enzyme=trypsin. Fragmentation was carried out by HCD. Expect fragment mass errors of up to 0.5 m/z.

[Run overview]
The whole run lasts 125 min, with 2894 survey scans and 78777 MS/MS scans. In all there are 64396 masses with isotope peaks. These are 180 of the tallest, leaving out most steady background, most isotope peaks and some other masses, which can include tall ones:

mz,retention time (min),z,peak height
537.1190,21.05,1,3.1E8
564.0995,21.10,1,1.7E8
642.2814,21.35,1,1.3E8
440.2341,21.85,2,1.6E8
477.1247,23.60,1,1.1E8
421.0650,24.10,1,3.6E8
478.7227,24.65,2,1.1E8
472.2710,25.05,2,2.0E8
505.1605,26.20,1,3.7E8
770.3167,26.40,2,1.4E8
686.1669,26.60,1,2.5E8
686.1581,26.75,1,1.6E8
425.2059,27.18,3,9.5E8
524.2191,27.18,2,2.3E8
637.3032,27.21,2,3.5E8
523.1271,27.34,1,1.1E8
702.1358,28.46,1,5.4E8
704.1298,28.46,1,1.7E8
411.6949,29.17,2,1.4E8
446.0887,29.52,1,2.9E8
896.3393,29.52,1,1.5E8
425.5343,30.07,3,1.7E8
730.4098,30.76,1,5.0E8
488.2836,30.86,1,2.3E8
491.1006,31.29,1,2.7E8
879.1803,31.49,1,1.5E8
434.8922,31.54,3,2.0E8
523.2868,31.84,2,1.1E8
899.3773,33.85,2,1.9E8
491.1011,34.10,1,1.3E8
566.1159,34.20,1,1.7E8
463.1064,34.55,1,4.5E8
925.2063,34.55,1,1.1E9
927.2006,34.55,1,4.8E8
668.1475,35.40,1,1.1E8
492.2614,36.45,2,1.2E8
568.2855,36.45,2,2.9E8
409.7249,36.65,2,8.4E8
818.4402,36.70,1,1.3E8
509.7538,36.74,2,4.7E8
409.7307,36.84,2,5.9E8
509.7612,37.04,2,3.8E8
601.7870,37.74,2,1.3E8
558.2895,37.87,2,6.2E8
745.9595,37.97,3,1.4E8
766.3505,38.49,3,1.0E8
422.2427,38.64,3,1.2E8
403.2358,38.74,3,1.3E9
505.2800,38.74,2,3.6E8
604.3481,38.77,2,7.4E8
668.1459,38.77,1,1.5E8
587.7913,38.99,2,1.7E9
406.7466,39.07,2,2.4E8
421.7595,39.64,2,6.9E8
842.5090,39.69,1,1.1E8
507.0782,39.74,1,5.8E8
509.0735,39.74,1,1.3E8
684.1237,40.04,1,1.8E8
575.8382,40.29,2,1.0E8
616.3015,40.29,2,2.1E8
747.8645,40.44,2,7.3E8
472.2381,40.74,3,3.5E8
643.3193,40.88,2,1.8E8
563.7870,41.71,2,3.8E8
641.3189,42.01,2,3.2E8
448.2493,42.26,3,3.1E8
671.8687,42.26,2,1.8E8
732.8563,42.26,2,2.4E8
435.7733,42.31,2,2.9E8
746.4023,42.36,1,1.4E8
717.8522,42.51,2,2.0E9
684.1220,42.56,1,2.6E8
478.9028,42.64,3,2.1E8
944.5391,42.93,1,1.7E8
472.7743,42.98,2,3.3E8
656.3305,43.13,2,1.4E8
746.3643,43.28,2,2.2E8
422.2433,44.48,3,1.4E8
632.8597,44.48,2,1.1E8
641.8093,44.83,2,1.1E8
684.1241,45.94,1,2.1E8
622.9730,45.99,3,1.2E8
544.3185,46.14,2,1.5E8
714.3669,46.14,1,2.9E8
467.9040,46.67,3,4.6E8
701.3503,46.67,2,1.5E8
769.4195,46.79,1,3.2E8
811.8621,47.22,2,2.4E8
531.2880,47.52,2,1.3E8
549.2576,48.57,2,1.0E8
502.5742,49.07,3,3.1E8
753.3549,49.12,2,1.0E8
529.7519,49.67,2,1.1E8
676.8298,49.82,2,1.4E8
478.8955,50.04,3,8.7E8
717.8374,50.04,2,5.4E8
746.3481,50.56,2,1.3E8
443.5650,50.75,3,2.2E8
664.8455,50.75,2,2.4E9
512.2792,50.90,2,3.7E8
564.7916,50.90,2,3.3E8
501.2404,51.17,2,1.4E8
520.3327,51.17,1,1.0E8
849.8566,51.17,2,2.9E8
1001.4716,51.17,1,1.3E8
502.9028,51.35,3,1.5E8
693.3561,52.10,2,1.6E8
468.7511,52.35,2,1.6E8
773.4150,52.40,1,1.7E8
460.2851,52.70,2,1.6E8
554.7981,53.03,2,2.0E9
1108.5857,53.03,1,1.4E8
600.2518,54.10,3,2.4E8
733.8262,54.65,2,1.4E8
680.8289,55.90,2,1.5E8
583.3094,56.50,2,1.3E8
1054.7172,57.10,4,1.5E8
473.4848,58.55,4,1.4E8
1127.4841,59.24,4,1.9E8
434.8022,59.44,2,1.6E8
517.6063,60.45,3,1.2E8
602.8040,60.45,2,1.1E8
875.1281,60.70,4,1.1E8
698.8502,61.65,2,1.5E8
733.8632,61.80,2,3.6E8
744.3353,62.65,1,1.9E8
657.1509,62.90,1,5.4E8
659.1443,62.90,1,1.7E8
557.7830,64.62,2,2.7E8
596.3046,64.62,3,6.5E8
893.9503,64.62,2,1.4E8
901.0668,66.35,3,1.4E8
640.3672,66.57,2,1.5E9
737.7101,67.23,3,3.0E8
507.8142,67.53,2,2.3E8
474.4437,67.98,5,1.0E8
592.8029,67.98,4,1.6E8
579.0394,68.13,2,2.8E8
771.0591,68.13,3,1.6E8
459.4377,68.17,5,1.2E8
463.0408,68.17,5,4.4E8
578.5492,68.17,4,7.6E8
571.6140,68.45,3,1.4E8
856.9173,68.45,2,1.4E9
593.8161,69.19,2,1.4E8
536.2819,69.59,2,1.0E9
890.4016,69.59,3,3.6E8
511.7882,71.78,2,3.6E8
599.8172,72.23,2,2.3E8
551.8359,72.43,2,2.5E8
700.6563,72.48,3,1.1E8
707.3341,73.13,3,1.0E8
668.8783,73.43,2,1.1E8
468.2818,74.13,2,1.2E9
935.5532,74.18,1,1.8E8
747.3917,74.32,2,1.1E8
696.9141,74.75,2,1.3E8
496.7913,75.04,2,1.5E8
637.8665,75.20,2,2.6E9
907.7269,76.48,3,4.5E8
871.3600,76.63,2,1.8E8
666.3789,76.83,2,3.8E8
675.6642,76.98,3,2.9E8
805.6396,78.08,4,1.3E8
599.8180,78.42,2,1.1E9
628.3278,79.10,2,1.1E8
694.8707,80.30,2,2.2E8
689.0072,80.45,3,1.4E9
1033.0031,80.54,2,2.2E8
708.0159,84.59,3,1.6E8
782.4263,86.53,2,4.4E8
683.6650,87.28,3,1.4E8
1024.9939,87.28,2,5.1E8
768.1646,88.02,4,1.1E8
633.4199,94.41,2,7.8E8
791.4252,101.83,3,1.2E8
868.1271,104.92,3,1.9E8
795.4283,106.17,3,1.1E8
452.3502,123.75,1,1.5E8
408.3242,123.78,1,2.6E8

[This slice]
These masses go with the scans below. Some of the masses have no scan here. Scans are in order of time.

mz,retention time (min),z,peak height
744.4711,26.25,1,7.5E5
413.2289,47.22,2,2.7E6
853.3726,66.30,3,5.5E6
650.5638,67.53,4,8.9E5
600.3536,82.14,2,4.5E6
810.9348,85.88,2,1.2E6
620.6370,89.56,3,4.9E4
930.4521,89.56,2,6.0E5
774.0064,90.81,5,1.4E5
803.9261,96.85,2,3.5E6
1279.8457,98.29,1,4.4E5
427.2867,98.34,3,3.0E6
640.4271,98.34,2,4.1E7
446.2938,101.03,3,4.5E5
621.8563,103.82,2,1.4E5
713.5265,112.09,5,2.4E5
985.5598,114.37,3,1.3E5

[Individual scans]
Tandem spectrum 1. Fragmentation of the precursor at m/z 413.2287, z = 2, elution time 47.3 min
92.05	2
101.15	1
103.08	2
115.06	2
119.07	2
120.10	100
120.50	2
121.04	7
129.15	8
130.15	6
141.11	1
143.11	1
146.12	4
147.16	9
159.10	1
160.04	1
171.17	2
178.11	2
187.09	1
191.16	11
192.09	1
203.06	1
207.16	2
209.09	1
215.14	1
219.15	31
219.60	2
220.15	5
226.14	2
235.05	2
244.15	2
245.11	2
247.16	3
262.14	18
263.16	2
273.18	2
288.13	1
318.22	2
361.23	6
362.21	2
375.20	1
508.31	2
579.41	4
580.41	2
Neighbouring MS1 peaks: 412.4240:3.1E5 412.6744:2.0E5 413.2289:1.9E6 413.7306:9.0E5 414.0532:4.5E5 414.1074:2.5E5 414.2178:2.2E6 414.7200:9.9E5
Peak annotations: 129.15 [y1-H2O+], 147.16 [y1+], 219.15 [a2+], 244.15 [y2-H2O+], 247.16 [b2+], 262.14 [y2+], 579.41 [y5+], 580.41 [y5+ M+1]
Likeliest peptide: FVGFLDK, 60%

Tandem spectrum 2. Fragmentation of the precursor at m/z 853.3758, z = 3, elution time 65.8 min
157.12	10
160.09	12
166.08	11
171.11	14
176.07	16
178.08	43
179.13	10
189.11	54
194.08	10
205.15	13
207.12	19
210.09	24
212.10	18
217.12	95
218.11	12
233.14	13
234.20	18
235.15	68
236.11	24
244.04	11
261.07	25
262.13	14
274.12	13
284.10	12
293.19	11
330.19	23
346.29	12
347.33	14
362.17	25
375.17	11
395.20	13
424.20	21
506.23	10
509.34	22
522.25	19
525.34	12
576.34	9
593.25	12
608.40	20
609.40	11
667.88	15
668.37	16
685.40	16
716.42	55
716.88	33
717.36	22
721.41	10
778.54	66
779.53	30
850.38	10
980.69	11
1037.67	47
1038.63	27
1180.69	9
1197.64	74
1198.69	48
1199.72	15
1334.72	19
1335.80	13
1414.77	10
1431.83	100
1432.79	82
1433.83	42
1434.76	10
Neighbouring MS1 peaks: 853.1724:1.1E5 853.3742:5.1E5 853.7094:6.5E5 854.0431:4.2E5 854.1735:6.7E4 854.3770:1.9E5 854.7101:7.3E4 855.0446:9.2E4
Peak annotations: 189.11 [a2+], 217.12 [b2+], 330.19 [b3+], 346.29 [y3+], 509.34 [y4+], 608.40 [y5+], 667.88 [y12++], 716.42 [y13++], 721.41 [y6+], 778.54 [y7+], 779.53 [y7+ M+1], 980.69 [y9+], 1037.67 [y10+], 1038.63 [y10+ M+1], 1197.64 [y11+], 1198.69 [y11+ M+1], 1334.72 [y12+], 1335.80 [y12+ M+1], 1431.83 [y13+], 1432.79 [y13+ M+1]
Likeliest peptide: SEIC[+57.0215]TMEYIPHC[+57.0215]GSDGIVYGNR, 90% / SEIC[+57.0215]TMEYLPHC[+57.0215]GSDGIVYGNR, 10%
The I/L forms fit the peaks equally well.

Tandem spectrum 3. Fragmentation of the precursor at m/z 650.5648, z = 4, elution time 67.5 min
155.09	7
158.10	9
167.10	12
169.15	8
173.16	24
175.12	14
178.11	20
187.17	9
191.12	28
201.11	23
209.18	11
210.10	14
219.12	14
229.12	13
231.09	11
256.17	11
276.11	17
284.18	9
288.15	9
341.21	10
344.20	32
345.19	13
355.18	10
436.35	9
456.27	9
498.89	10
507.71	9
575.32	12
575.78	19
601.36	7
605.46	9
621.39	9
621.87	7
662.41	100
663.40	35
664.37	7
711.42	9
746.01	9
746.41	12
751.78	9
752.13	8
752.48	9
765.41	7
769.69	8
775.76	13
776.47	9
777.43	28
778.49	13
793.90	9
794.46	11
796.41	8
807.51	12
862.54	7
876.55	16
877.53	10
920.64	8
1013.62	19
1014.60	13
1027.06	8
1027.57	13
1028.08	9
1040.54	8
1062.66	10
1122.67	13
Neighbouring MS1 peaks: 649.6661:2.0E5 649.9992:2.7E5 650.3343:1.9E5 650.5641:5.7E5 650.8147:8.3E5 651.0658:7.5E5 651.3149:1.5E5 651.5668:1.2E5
Peak annotations: 158.10 [y1-NH3+], 175.12 [y1+], 276.11 [b3+], 436.35 [y3+], 662.41 [y5+], 663.40 [y5+ M+1], 752.13 [y18+++], 765.41 [y12++], 775.76 [y19+++], 777.43 [y6+], 778.49 [y6+ M+1], 793.90 [b14++], 876.55 [y7+ or b9+], 1013.62 [y8+], 1014.60 [y8+ M+1], 1027.06 [y16++]
Likeliest peptide: GAFASLSELH[+57.0215]C[+57.0215]DKLHVDPENFR, 50% / GAFASLSELHC[+57.0215]DKLH[+57.0215]VDPENFR, 5% / GAFASLSELHC[+57.0215]D[+57.0215]KLHVDPENFR, 5%
Same sequence; the site is what is uncertain.

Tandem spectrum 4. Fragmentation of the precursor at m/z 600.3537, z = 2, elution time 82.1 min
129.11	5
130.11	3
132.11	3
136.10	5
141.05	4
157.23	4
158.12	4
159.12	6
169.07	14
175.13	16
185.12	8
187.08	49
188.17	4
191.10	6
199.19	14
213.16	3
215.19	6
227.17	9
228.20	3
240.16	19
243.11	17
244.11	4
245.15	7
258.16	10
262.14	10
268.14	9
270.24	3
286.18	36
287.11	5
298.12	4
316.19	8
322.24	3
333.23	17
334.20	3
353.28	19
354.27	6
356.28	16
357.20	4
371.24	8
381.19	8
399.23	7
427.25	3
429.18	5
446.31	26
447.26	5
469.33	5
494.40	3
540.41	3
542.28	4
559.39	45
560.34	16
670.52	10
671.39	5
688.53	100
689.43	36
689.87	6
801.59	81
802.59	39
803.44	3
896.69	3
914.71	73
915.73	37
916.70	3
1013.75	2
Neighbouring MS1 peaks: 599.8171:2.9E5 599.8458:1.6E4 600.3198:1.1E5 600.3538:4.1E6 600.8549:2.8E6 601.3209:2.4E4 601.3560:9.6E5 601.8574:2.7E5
Peak annotations: 157.23 [y1-H2O+], 159.12 [a2+], 169.07 [b2-H2O+], 175.13 [y1+], 187.08 [b2+], 245.15 [y2-NH3+], 258.16 [a3+], 262.14 [y2+], 268.14 [b3-H2O+], 286.18 [b3+], 316.19 [y3-NH3+], 333.23 [y3+], 371.24 [a4+], 381.19 [b4-H2O+], 399.23 [b4+], 446.31 [y4+], 447.26 [y4+ M+1], 494.40 [b5-H2O+], 542.28 [y5-NH3+], 559.39 [y5+], 560.34 [y5+ M+1], 670.52 [y6-H2O+], 688.53 [y6+], 689.43 [y6+ M+1], 801.59 [y7+], 802.59 [y7+ M+1], 914.71 [y8+], 915.73 [y8+ M+1], 1013.75 [y9+]
Likeliest peptide: EGVIIEILASR, 99%

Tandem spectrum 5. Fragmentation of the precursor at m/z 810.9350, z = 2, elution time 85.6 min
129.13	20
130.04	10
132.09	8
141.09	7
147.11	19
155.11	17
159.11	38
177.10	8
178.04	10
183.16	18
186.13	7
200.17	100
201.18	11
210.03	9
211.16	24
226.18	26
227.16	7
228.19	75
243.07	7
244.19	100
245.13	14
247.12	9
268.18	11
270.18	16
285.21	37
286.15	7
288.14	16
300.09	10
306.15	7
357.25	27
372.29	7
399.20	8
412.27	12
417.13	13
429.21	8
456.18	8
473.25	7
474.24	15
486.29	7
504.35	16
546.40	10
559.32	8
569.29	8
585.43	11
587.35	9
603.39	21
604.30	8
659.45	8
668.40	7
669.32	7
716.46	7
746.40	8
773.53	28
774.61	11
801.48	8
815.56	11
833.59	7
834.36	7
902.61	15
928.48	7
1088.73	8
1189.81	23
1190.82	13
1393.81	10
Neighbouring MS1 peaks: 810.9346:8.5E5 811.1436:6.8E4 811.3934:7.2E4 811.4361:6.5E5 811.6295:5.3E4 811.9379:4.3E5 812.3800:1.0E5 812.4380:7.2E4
Peak annotations: 129.13 [y1-H2O+], 147.11 [y1+], 200.17 [a2+], 210.03 [b2-H2O+], 211.16 [b2-NH3+], 226.18 [y2-H2O+], 228.19 [b2+], 244.19 [y2+], 268.18 [b3-NH3+], 285.21 [b3+], 357.25 [y3+], 486.29 [y4-H2O+], 504.35 [y4+], 585.43 [y5-H2O+], 603.39 [y5+], 604.30 [y5+ M+1], 716.46 [y6+], 773.53 [y7+], 774.61 [y7+ M+1], 902.61 [y8+], 1088.73 [y9+], 1189.81 [y10+], 1190.82 [y10+ M+1], 1393.81 [y12+]
Likeliest peptide: NLGFTE[+57.0215]EGIVFLPK, 70%

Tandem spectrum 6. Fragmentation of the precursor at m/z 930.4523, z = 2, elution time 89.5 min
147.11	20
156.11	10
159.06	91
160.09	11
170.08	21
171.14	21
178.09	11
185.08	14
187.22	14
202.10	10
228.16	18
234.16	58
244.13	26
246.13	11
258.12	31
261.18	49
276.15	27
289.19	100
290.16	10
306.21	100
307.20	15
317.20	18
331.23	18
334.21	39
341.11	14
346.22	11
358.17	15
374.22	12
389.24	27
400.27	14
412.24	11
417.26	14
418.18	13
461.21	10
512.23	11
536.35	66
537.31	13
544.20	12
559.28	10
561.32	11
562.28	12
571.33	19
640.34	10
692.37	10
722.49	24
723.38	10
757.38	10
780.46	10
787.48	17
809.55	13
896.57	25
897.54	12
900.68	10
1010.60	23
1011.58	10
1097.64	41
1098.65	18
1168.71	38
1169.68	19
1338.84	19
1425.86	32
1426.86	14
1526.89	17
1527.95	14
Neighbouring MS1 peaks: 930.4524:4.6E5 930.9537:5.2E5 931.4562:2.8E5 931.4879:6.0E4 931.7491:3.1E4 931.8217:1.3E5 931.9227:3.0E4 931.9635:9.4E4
Peak annotations: 147.11 [y1+], 276.15 [y2+], 306.21 [a2+], 334.21 [b2+], 389.24 [y3+], 417.26 [b3-H2O+], 536.35 [y4+], 537.31 [y4+ M+1], 561.32 [b5-H2O+], 692.37 [b6+], 722.49 [y5+], 723.38 [y5+ M+1], 809.55 [y6+], 896.57 [y7+], 897.54 [y7+ M+1], 1010.60 [y8+], 1011.58 [y8+ M+1], 1097.64 [y9+], 1098.65 [y9+ M+1], 1168.71 [y10+], 1169.68 [y10+ M+1], 1338.84 [y12+], 1425.86 [y13+], 1426.86 [y13+ M+1], 1526.89 [y14+], 1527.95 [y14+ M+1]
Likeliest peptide: WFTSGLASNSSWFLEK, 99%

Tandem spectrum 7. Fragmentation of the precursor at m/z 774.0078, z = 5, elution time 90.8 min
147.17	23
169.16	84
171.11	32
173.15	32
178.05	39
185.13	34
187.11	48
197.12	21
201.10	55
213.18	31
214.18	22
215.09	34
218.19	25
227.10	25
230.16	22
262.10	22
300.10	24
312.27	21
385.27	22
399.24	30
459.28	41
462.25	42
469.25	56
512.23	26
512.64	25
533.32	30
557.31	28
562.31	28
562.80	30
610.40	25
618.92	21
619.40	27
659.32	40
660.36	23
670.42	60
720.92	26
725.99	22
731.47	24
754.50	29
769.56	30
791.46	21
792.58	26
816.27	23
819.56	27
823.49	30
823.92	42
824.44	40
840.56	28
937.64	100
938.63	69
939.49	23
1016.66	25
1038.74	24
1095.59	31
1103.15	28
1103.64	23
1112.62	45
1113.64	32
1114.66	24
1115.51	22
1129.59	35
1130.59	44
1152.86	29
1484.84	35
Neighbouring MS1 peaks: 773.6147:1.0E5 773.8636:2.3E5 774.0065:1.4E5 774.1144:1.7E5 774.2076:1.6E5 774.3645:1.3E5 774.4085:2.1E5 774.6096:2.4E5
Peak annotations: 147.17 [y1+], 187.11 [a2+], 197.12 [b2-H2O+], 215.09 [b2+], 262.10 [y2+], 312.27 [b3+], 385.27 [y7++], 462.25 [y4+], 469.25 [y9++], 533.32 [y5+], 557.31 [b10++], 670.42 [y6+], 725.99 [b13++], 769.56 [y7+], 840.56 [y8+], 937.64 [y9+], 938.63 [y9+ M+1], 1038.74 [y10+], 1152.86 [y31+++], 1484.84 [y14+]
Likeliest peptide: VDPVNFKLLSHSLLVTLAC[+57.0215]HHPSDFTPAVHASLDK, 99%

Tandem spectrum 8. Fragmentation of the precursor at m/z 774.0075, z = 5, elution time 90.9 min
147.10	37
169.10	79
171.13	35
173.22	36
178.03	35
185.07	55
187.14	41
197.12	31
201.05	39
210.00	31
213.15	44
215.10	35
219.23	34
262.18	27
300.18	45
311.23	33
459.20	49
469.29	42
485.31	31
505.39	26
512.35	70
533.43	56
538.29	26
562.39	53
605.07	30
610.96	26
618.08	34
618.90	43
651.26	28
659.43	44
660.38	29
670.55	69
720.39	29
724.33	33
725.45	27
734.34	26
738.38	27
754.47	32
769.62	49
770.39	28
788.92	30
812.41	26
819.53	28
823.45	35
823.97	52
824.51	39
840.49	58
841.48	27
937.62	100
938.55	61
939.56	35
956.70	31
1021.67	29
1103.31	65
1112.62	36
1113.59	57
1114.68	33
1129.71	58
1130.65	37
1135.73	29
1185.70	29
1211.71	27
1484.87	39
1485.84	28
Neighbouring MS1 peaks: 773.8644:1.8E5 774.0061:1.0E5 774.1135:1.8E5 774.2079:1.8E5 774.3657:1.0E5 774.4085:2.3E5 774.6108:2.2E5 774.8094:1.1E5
Same precursor as scan 7 and at about the same time. Shared peaks include scan 7's y1+, y2+, y5+, y6+, y7+, y8+, y9+ and y14+.
Peak annotations: 147.10 [y1+], 187.14 [a2+], 215.10 [b2+], 262.18 [y2+], 533.43 [y5+], 651.26 [y12++], 670.55 [y6+], 769.62 [y7+], 840.49 [y8+], 841.48 [y8+ M+1], 937.62 [y9+], 938.55 [y9+ M+1], 1021.67 [y10-NH3+], 1113.59 [b10+], 1114.68 [b10+ M+1], 1135.73 [b31+++], 1185.70 [y11+], 1484.87 [y14+], 1485.84 [y14+ M+1]
Likeliest peptide: VDPVNFKLLSHSLLVTLAC[+57.0215]HHPSDFTPAVHASLDK, 90%

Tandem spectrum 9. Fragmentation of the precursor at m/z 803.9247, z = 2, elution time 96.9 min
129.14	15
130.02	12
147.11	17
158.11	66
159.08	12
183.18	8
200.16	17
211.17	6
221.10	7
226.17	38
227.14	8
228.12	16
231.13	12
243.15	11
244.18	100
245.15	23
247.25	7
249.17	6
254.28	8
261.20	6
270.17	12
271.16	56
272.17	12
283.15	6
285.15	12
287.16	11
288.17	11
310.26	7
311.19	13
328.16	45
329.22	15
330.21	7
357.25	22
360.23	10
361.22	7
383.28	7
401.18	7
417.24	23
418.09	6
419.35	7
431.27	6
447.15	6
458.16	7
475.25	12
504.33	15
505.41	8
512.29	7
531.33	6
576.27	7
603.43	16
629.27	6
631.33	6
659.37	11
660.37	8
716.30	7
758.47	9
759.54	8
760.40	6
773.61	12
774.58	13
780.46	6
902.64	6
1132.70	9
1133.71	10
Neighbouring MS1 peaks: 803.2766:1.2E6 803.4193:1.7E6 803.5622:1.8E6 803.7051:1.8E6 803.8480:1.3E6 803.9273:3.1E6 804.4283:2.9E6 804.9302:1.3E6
Peak annotations: 129.14 [y1-H2O+], 147.11 [y1+], 158.11 [b1+], 226.17 [y2-H2O+], 243.15 [a2+], 244.18 [y2+], 271.16 [b2+], 310.26 [b3-H2O+], 311.19 [b3-NH3+], 328.16 [b3+], 357.25 [y3+], 458.16 [b4-NH3+], 475.25 [b4+], 504.33 [y4+], 576.27 [b5+], 603.43 [y5+], 631.33 [y11-H2O++], 773.61 [y7+], 902.64 [y8+], 1132.70 [y10+]
Likeliest peptide: [+43.0058]-NLGFTEEGIVFLPK, 85%

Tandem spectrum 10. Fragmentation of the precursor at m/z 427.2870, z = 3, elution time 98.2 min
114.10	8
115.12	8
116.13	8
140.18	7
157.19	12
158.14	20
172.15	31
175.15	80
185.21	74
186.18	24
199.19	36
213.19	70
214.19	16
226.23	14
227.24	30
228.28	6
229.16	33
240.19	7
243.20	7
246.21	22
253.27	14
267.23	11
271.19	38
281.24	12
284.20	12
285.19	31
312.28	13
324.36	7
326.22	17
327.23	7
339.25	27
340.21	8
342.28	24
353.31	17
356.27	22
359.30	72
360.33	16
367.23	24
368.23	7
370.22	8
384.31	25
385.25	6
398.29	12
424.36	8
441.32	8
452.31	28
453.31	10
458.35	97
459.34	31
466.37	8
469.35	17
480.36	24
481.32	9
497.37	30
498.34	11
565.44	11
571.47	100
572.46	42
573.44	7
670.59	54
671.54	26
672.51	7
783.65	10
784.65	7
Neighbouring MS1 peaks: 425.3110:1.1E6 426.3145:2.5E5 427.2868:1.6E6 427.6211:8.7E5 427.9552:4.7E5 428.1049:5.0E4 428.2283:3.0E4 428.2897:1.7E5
Peak annotations: 157.19 [y1-H2O+], 158.14 [y1-NH3+], 175.15 [y1+], 199.19 [a2+], 227.24 [b2+], 246.21 [y2+], 284.20 [b3+], 342.28 [y3-NH3+], 359.30 [y3+], 360.33 [y3+ M+1], 398.29 [b4+], 441.32 [y4-NH3+], 452.31 [b9-H2O++], 458.35 [y4+], 459.34 [y4+ M+1], 469.35 [a5+], 480.36 [b5-NH3+], 481.32 [b5-NH3+ M+1], 497.37 [b5+], 498.34 [b5+ M+1], 571.47 [y5+], 572.46 [y5+ M+1], 670.59 [y6+], 671.54 [y6+ M+1], 783.65 [y7+]
Likeliest peptide: LLGNVLVIVLAR, 99%

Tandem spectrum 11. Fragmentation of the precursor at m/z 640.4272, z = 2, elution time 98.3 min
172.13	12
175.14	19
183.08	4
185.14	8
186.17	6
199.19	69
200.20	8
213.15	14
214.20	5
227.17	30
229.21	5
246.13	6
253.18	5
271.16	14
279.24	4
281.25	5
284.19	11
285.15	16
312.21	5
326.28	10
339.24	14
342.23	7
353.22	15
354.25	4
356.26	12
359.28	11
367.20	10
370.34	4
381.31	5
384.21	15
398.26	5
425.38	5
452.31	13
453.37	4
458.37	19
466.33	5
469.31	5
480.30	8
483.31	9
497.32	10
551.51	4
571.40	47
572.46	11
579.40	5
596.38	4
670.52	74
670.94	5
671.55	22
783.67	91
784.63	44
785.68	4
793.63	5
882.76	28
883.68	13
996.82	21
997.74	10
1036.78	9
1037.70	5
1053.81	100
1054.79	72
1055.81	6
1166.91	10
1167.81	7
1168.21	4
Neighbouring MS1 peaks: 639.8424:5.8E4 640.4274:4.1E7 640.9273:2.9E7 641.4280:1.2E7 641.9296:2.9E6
Same neutral mass as scan 10, at another charge and at about the same time. The peaks in common include that scan's b5+, y1+, y2+, y3+, y4+, y5+, y6+ and y7+.
Peak annotations: 175.14 [y1+], 199.19 [a2+], 227.17 [b2+], 229.21 [y2-NH3+], 246.13 [y2+], 284.19 [b3+], 342.23 [y3-NH3+], 359.28 [y3+], 370.34 [a4+], 381.31 [b4-NH3+], 398.26 [b4+], 458.37 [y4+], 469.31 [a5+], 480.30 [b5-NH3+], 497.32 [b5+], 571.40 [y5+], 572.46 [y5+ M+1], 670.52 [y6+], 783.67 [y7+], 784.63 [y7+ M+1], 882.76 [y8+], 883.68 [y8+ M+1], 996.82 [y9+], 997.74 [y9+ M+1], 1036.78 [y10-NH3+], 1037.70 [y10-NH3+ M+1], 1053.81 [y10+], 1054.79 [y10+ M+1], 1166.91 [y11+], 1167.81 [y11+ M+1]
Likeliest peptide: LLGNVLVIVLAR, 99%

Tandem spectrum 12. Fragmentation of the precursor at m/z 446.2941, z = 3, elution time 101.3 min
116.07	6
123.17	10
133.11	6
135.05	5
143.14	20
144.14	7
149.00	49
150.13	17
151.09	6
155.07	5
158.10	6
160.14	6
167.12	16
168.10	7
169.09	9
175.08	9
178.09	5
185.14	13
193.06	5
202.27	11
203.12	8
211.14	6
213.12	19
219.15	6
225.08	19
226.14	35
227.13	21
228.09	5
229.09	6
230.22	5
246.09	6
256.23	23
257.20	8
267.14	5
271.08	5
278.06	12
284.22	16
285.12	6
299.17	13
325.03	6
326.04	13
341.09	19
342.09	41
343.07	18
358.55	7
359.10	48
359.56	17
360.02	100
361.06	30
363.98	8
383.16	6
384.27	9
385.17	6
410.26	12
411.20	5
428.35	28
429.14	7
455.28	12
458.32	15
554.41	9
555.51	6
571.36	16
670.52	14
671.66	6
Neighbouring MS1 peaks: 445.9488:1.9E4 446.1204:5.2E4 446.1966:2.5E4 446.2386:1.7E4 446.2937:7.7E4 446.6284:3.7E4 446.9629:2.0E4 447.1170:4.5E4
Against scan 11, the neutral mass is about 57.02 Da heavier. Recurring here: scan 11's y1+, y2+, y3+, y4+, y5+ and y6+. Moved by the same mass: that scan's b2+ to 284.22, b4+ to 455.28.
Peak annotations: 143.14 [a1+], 158.10 [y1-NH3+], 175.08 [y1+], 246.09 [y2+], 256.23 [a2+], 284.22 [b2+], 359.10 [y3+], 455.28 [b4+], 458.32 [y4+], 554.41 [b5+ or y5-NH3+], 571.36 [y5+], 670.52 [y6+], 671.66 [y6+ M+1]
Likeliest peptide: [+57.0215]-LLGNVLVIVLAR, 65%

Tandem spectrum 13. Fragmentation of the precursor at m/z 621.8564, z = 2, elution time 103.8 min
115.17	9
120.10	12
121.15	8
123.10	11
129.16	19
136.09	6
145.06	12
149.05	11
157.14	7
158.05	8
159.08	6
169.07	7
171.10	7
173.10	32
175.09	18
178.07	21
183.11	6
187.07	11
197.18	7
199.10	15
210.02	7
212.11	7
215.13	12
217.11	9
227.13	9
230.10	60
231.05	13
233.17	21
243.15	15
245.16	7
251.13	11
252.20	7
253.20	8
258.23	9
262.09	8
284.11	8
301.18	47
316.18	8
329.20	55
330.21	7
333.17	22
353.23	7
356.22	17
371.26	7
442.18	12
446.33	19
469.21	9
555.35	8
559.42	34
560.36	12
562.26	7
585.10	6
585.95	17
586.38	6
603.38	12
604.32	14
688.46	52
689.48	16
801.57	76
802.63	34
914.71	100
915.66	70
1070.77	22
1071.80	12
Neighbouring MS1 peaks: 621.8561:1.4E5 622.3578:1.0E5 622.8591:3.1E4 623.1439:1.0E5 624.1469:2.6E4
Relative to scan 4, the neutral mass is about 43.01 Da heavier. Shared peaks include that scan's y1+, y2+, y3+, y4+, y5+, y6+, y7+ and y8+. Shifted by that mass: scan 4's b2+ to 230.10, b3+ to 329.20, b4+ to 442.18.
Peak annotations: 145.06 [a1+], 157.14 [y1-H2O+], 158.05 [y1-NH3+], 173.10 [b1+], 175.09 [y1+], 212.11 [b2-H2O+], 230.10 [b2+], 245.16 [y2-NH3+], 262.09 [y2+], 301.18 [a3+], 316.18 [y3-NH3+], 329.20 [b3+], 333.17 [y3+], 442.18 [b4+], 446.33 [y4+], 555.35 [b5+], 559.42 [y5+], 560.36 [y5+ M+1], 688.46 [y6+], 689.48 [y6+ M+1], 801.57 [y7+], 802.63 [y7+ M+1], 914.71 [y8+], 915.66 [y8+ M+1], 1070.77 [y10+], 1071.80 [y10+ M+1]
Likeliest peptide: [+43.0058]-EGVIIEILASR, 90%

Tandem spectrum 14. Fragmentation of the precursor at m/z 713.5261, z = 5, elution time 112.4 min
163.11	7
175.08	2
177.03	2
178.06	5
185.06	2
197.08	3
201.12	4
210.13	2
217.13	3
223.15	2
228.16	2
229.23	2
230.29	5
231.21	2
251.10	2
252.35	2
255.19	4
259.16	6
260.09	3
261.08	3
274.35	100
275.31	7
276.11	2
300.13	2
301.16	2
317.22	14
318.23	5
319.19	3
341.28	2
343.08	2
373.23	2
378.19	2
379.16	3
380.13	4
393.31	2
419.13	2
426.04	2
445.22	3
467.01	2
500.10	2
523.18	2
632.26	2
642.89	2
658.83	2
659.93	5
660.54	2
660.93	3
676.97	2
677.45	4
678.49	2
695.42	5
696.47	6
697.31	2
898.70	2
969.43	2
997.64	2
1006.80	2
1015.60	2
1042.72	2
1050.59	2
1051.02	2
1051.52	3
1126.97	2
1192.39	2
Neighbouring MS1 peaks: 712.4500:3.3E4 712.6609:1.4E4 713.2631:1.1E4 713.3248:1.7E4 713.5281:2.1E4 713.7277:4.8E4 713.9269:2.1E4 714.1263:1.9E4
Peak annotations: no ion series assigned
Likeliest peptide: none found

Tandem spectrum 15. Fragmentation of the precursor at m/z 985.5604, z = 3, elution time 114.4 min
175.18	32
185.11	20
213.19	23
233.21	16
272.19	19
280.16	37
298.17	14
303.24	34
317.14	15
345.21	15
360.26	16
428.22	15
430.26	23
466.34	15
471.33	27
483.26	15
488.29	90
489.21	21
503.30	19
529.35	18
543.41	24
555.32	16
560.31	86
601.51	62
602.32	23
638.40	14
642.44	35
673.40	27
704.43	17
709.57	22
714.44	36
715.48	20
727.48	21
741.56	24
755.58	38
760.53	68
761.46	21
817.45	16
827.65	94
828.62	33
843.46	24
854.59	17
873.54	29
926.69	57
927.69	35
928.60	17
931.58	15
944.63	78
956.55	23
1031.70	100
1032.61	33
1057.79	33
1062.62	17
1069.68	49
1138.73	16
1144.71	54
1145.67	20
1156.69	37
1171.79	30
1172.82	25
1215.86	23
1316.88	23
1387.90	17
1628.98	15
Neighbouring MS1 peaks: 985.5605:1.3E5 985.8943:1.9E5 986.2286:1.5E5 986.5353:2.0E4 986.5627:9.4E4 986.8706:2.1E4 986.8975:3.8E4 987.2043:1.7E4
Peak annotations: 175.18 [y1+], 213.19 [b2+], 272.19 [a3+], 471.33 [y4-NH3+], 488.29 [y4+], 489.21 [y4+ M+1], 529.35 [b5+], 601.51 [y5+], 602.32 [y5+ M+1], 642.44 [b6+], 714.44 [y6+], 715.48 [y6+ M+1], 755.58 [b7+], 827.65 [y7+], 828.62 [y7+ M+1], 854.59 [b8+], 926.69 [y8+], 927.69 [y8+ M+1], 1057.79 [y9+], 1171.79 [y10+], 1172.82 [y10+ M+1], 1628.98 [y14+]
Likeliest peptide: VISTQILVLPYVSQELNMVILLPSER, 99%

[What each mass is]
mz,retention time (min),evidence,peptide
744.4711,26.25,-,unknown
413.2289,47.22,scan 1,FVGFLDK (uncertain)
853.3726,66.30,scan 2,SEIC[+57.0215]TMEYIPHC[+57.0215]GSDGIVYGNR
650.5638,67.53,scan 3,GAFASLSELH[+57.0215]C[+57.0215]DKLHVDPENFR (uncertain)
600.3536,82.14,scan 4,EGVIIEILASR
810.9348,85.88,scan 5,NLGFTE[+57.0215]EGIVFLPK (uncertain)
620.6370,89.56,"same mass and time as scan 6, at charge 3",WFTSGLASNSSWFLEK
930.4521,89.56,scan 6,WFTSGLASNSSWFLEK
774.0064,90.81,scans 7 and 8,VDPVNFKLLSHSLLVTLAC[+57.0215]HHPSDFTPAVHASLDK
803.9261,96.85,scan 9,[+43.0058]-NLGFTEEGIVFLPK
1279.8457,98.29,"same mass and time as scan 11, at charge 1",LLGNVLVIVLAR
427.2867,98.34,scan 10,LLGNVLVIVLAR
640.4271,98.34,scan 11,LLGNVLVIVLAR
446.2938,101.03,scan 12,[+57.0215]-LLGNVLVIVLAR (uncertain)
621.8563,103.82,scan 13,[+43.0058]-EGVIIEILASR
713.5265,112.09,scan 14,unknown
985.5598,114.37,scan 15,VISTQILVLPYVSQELNMVILLPSER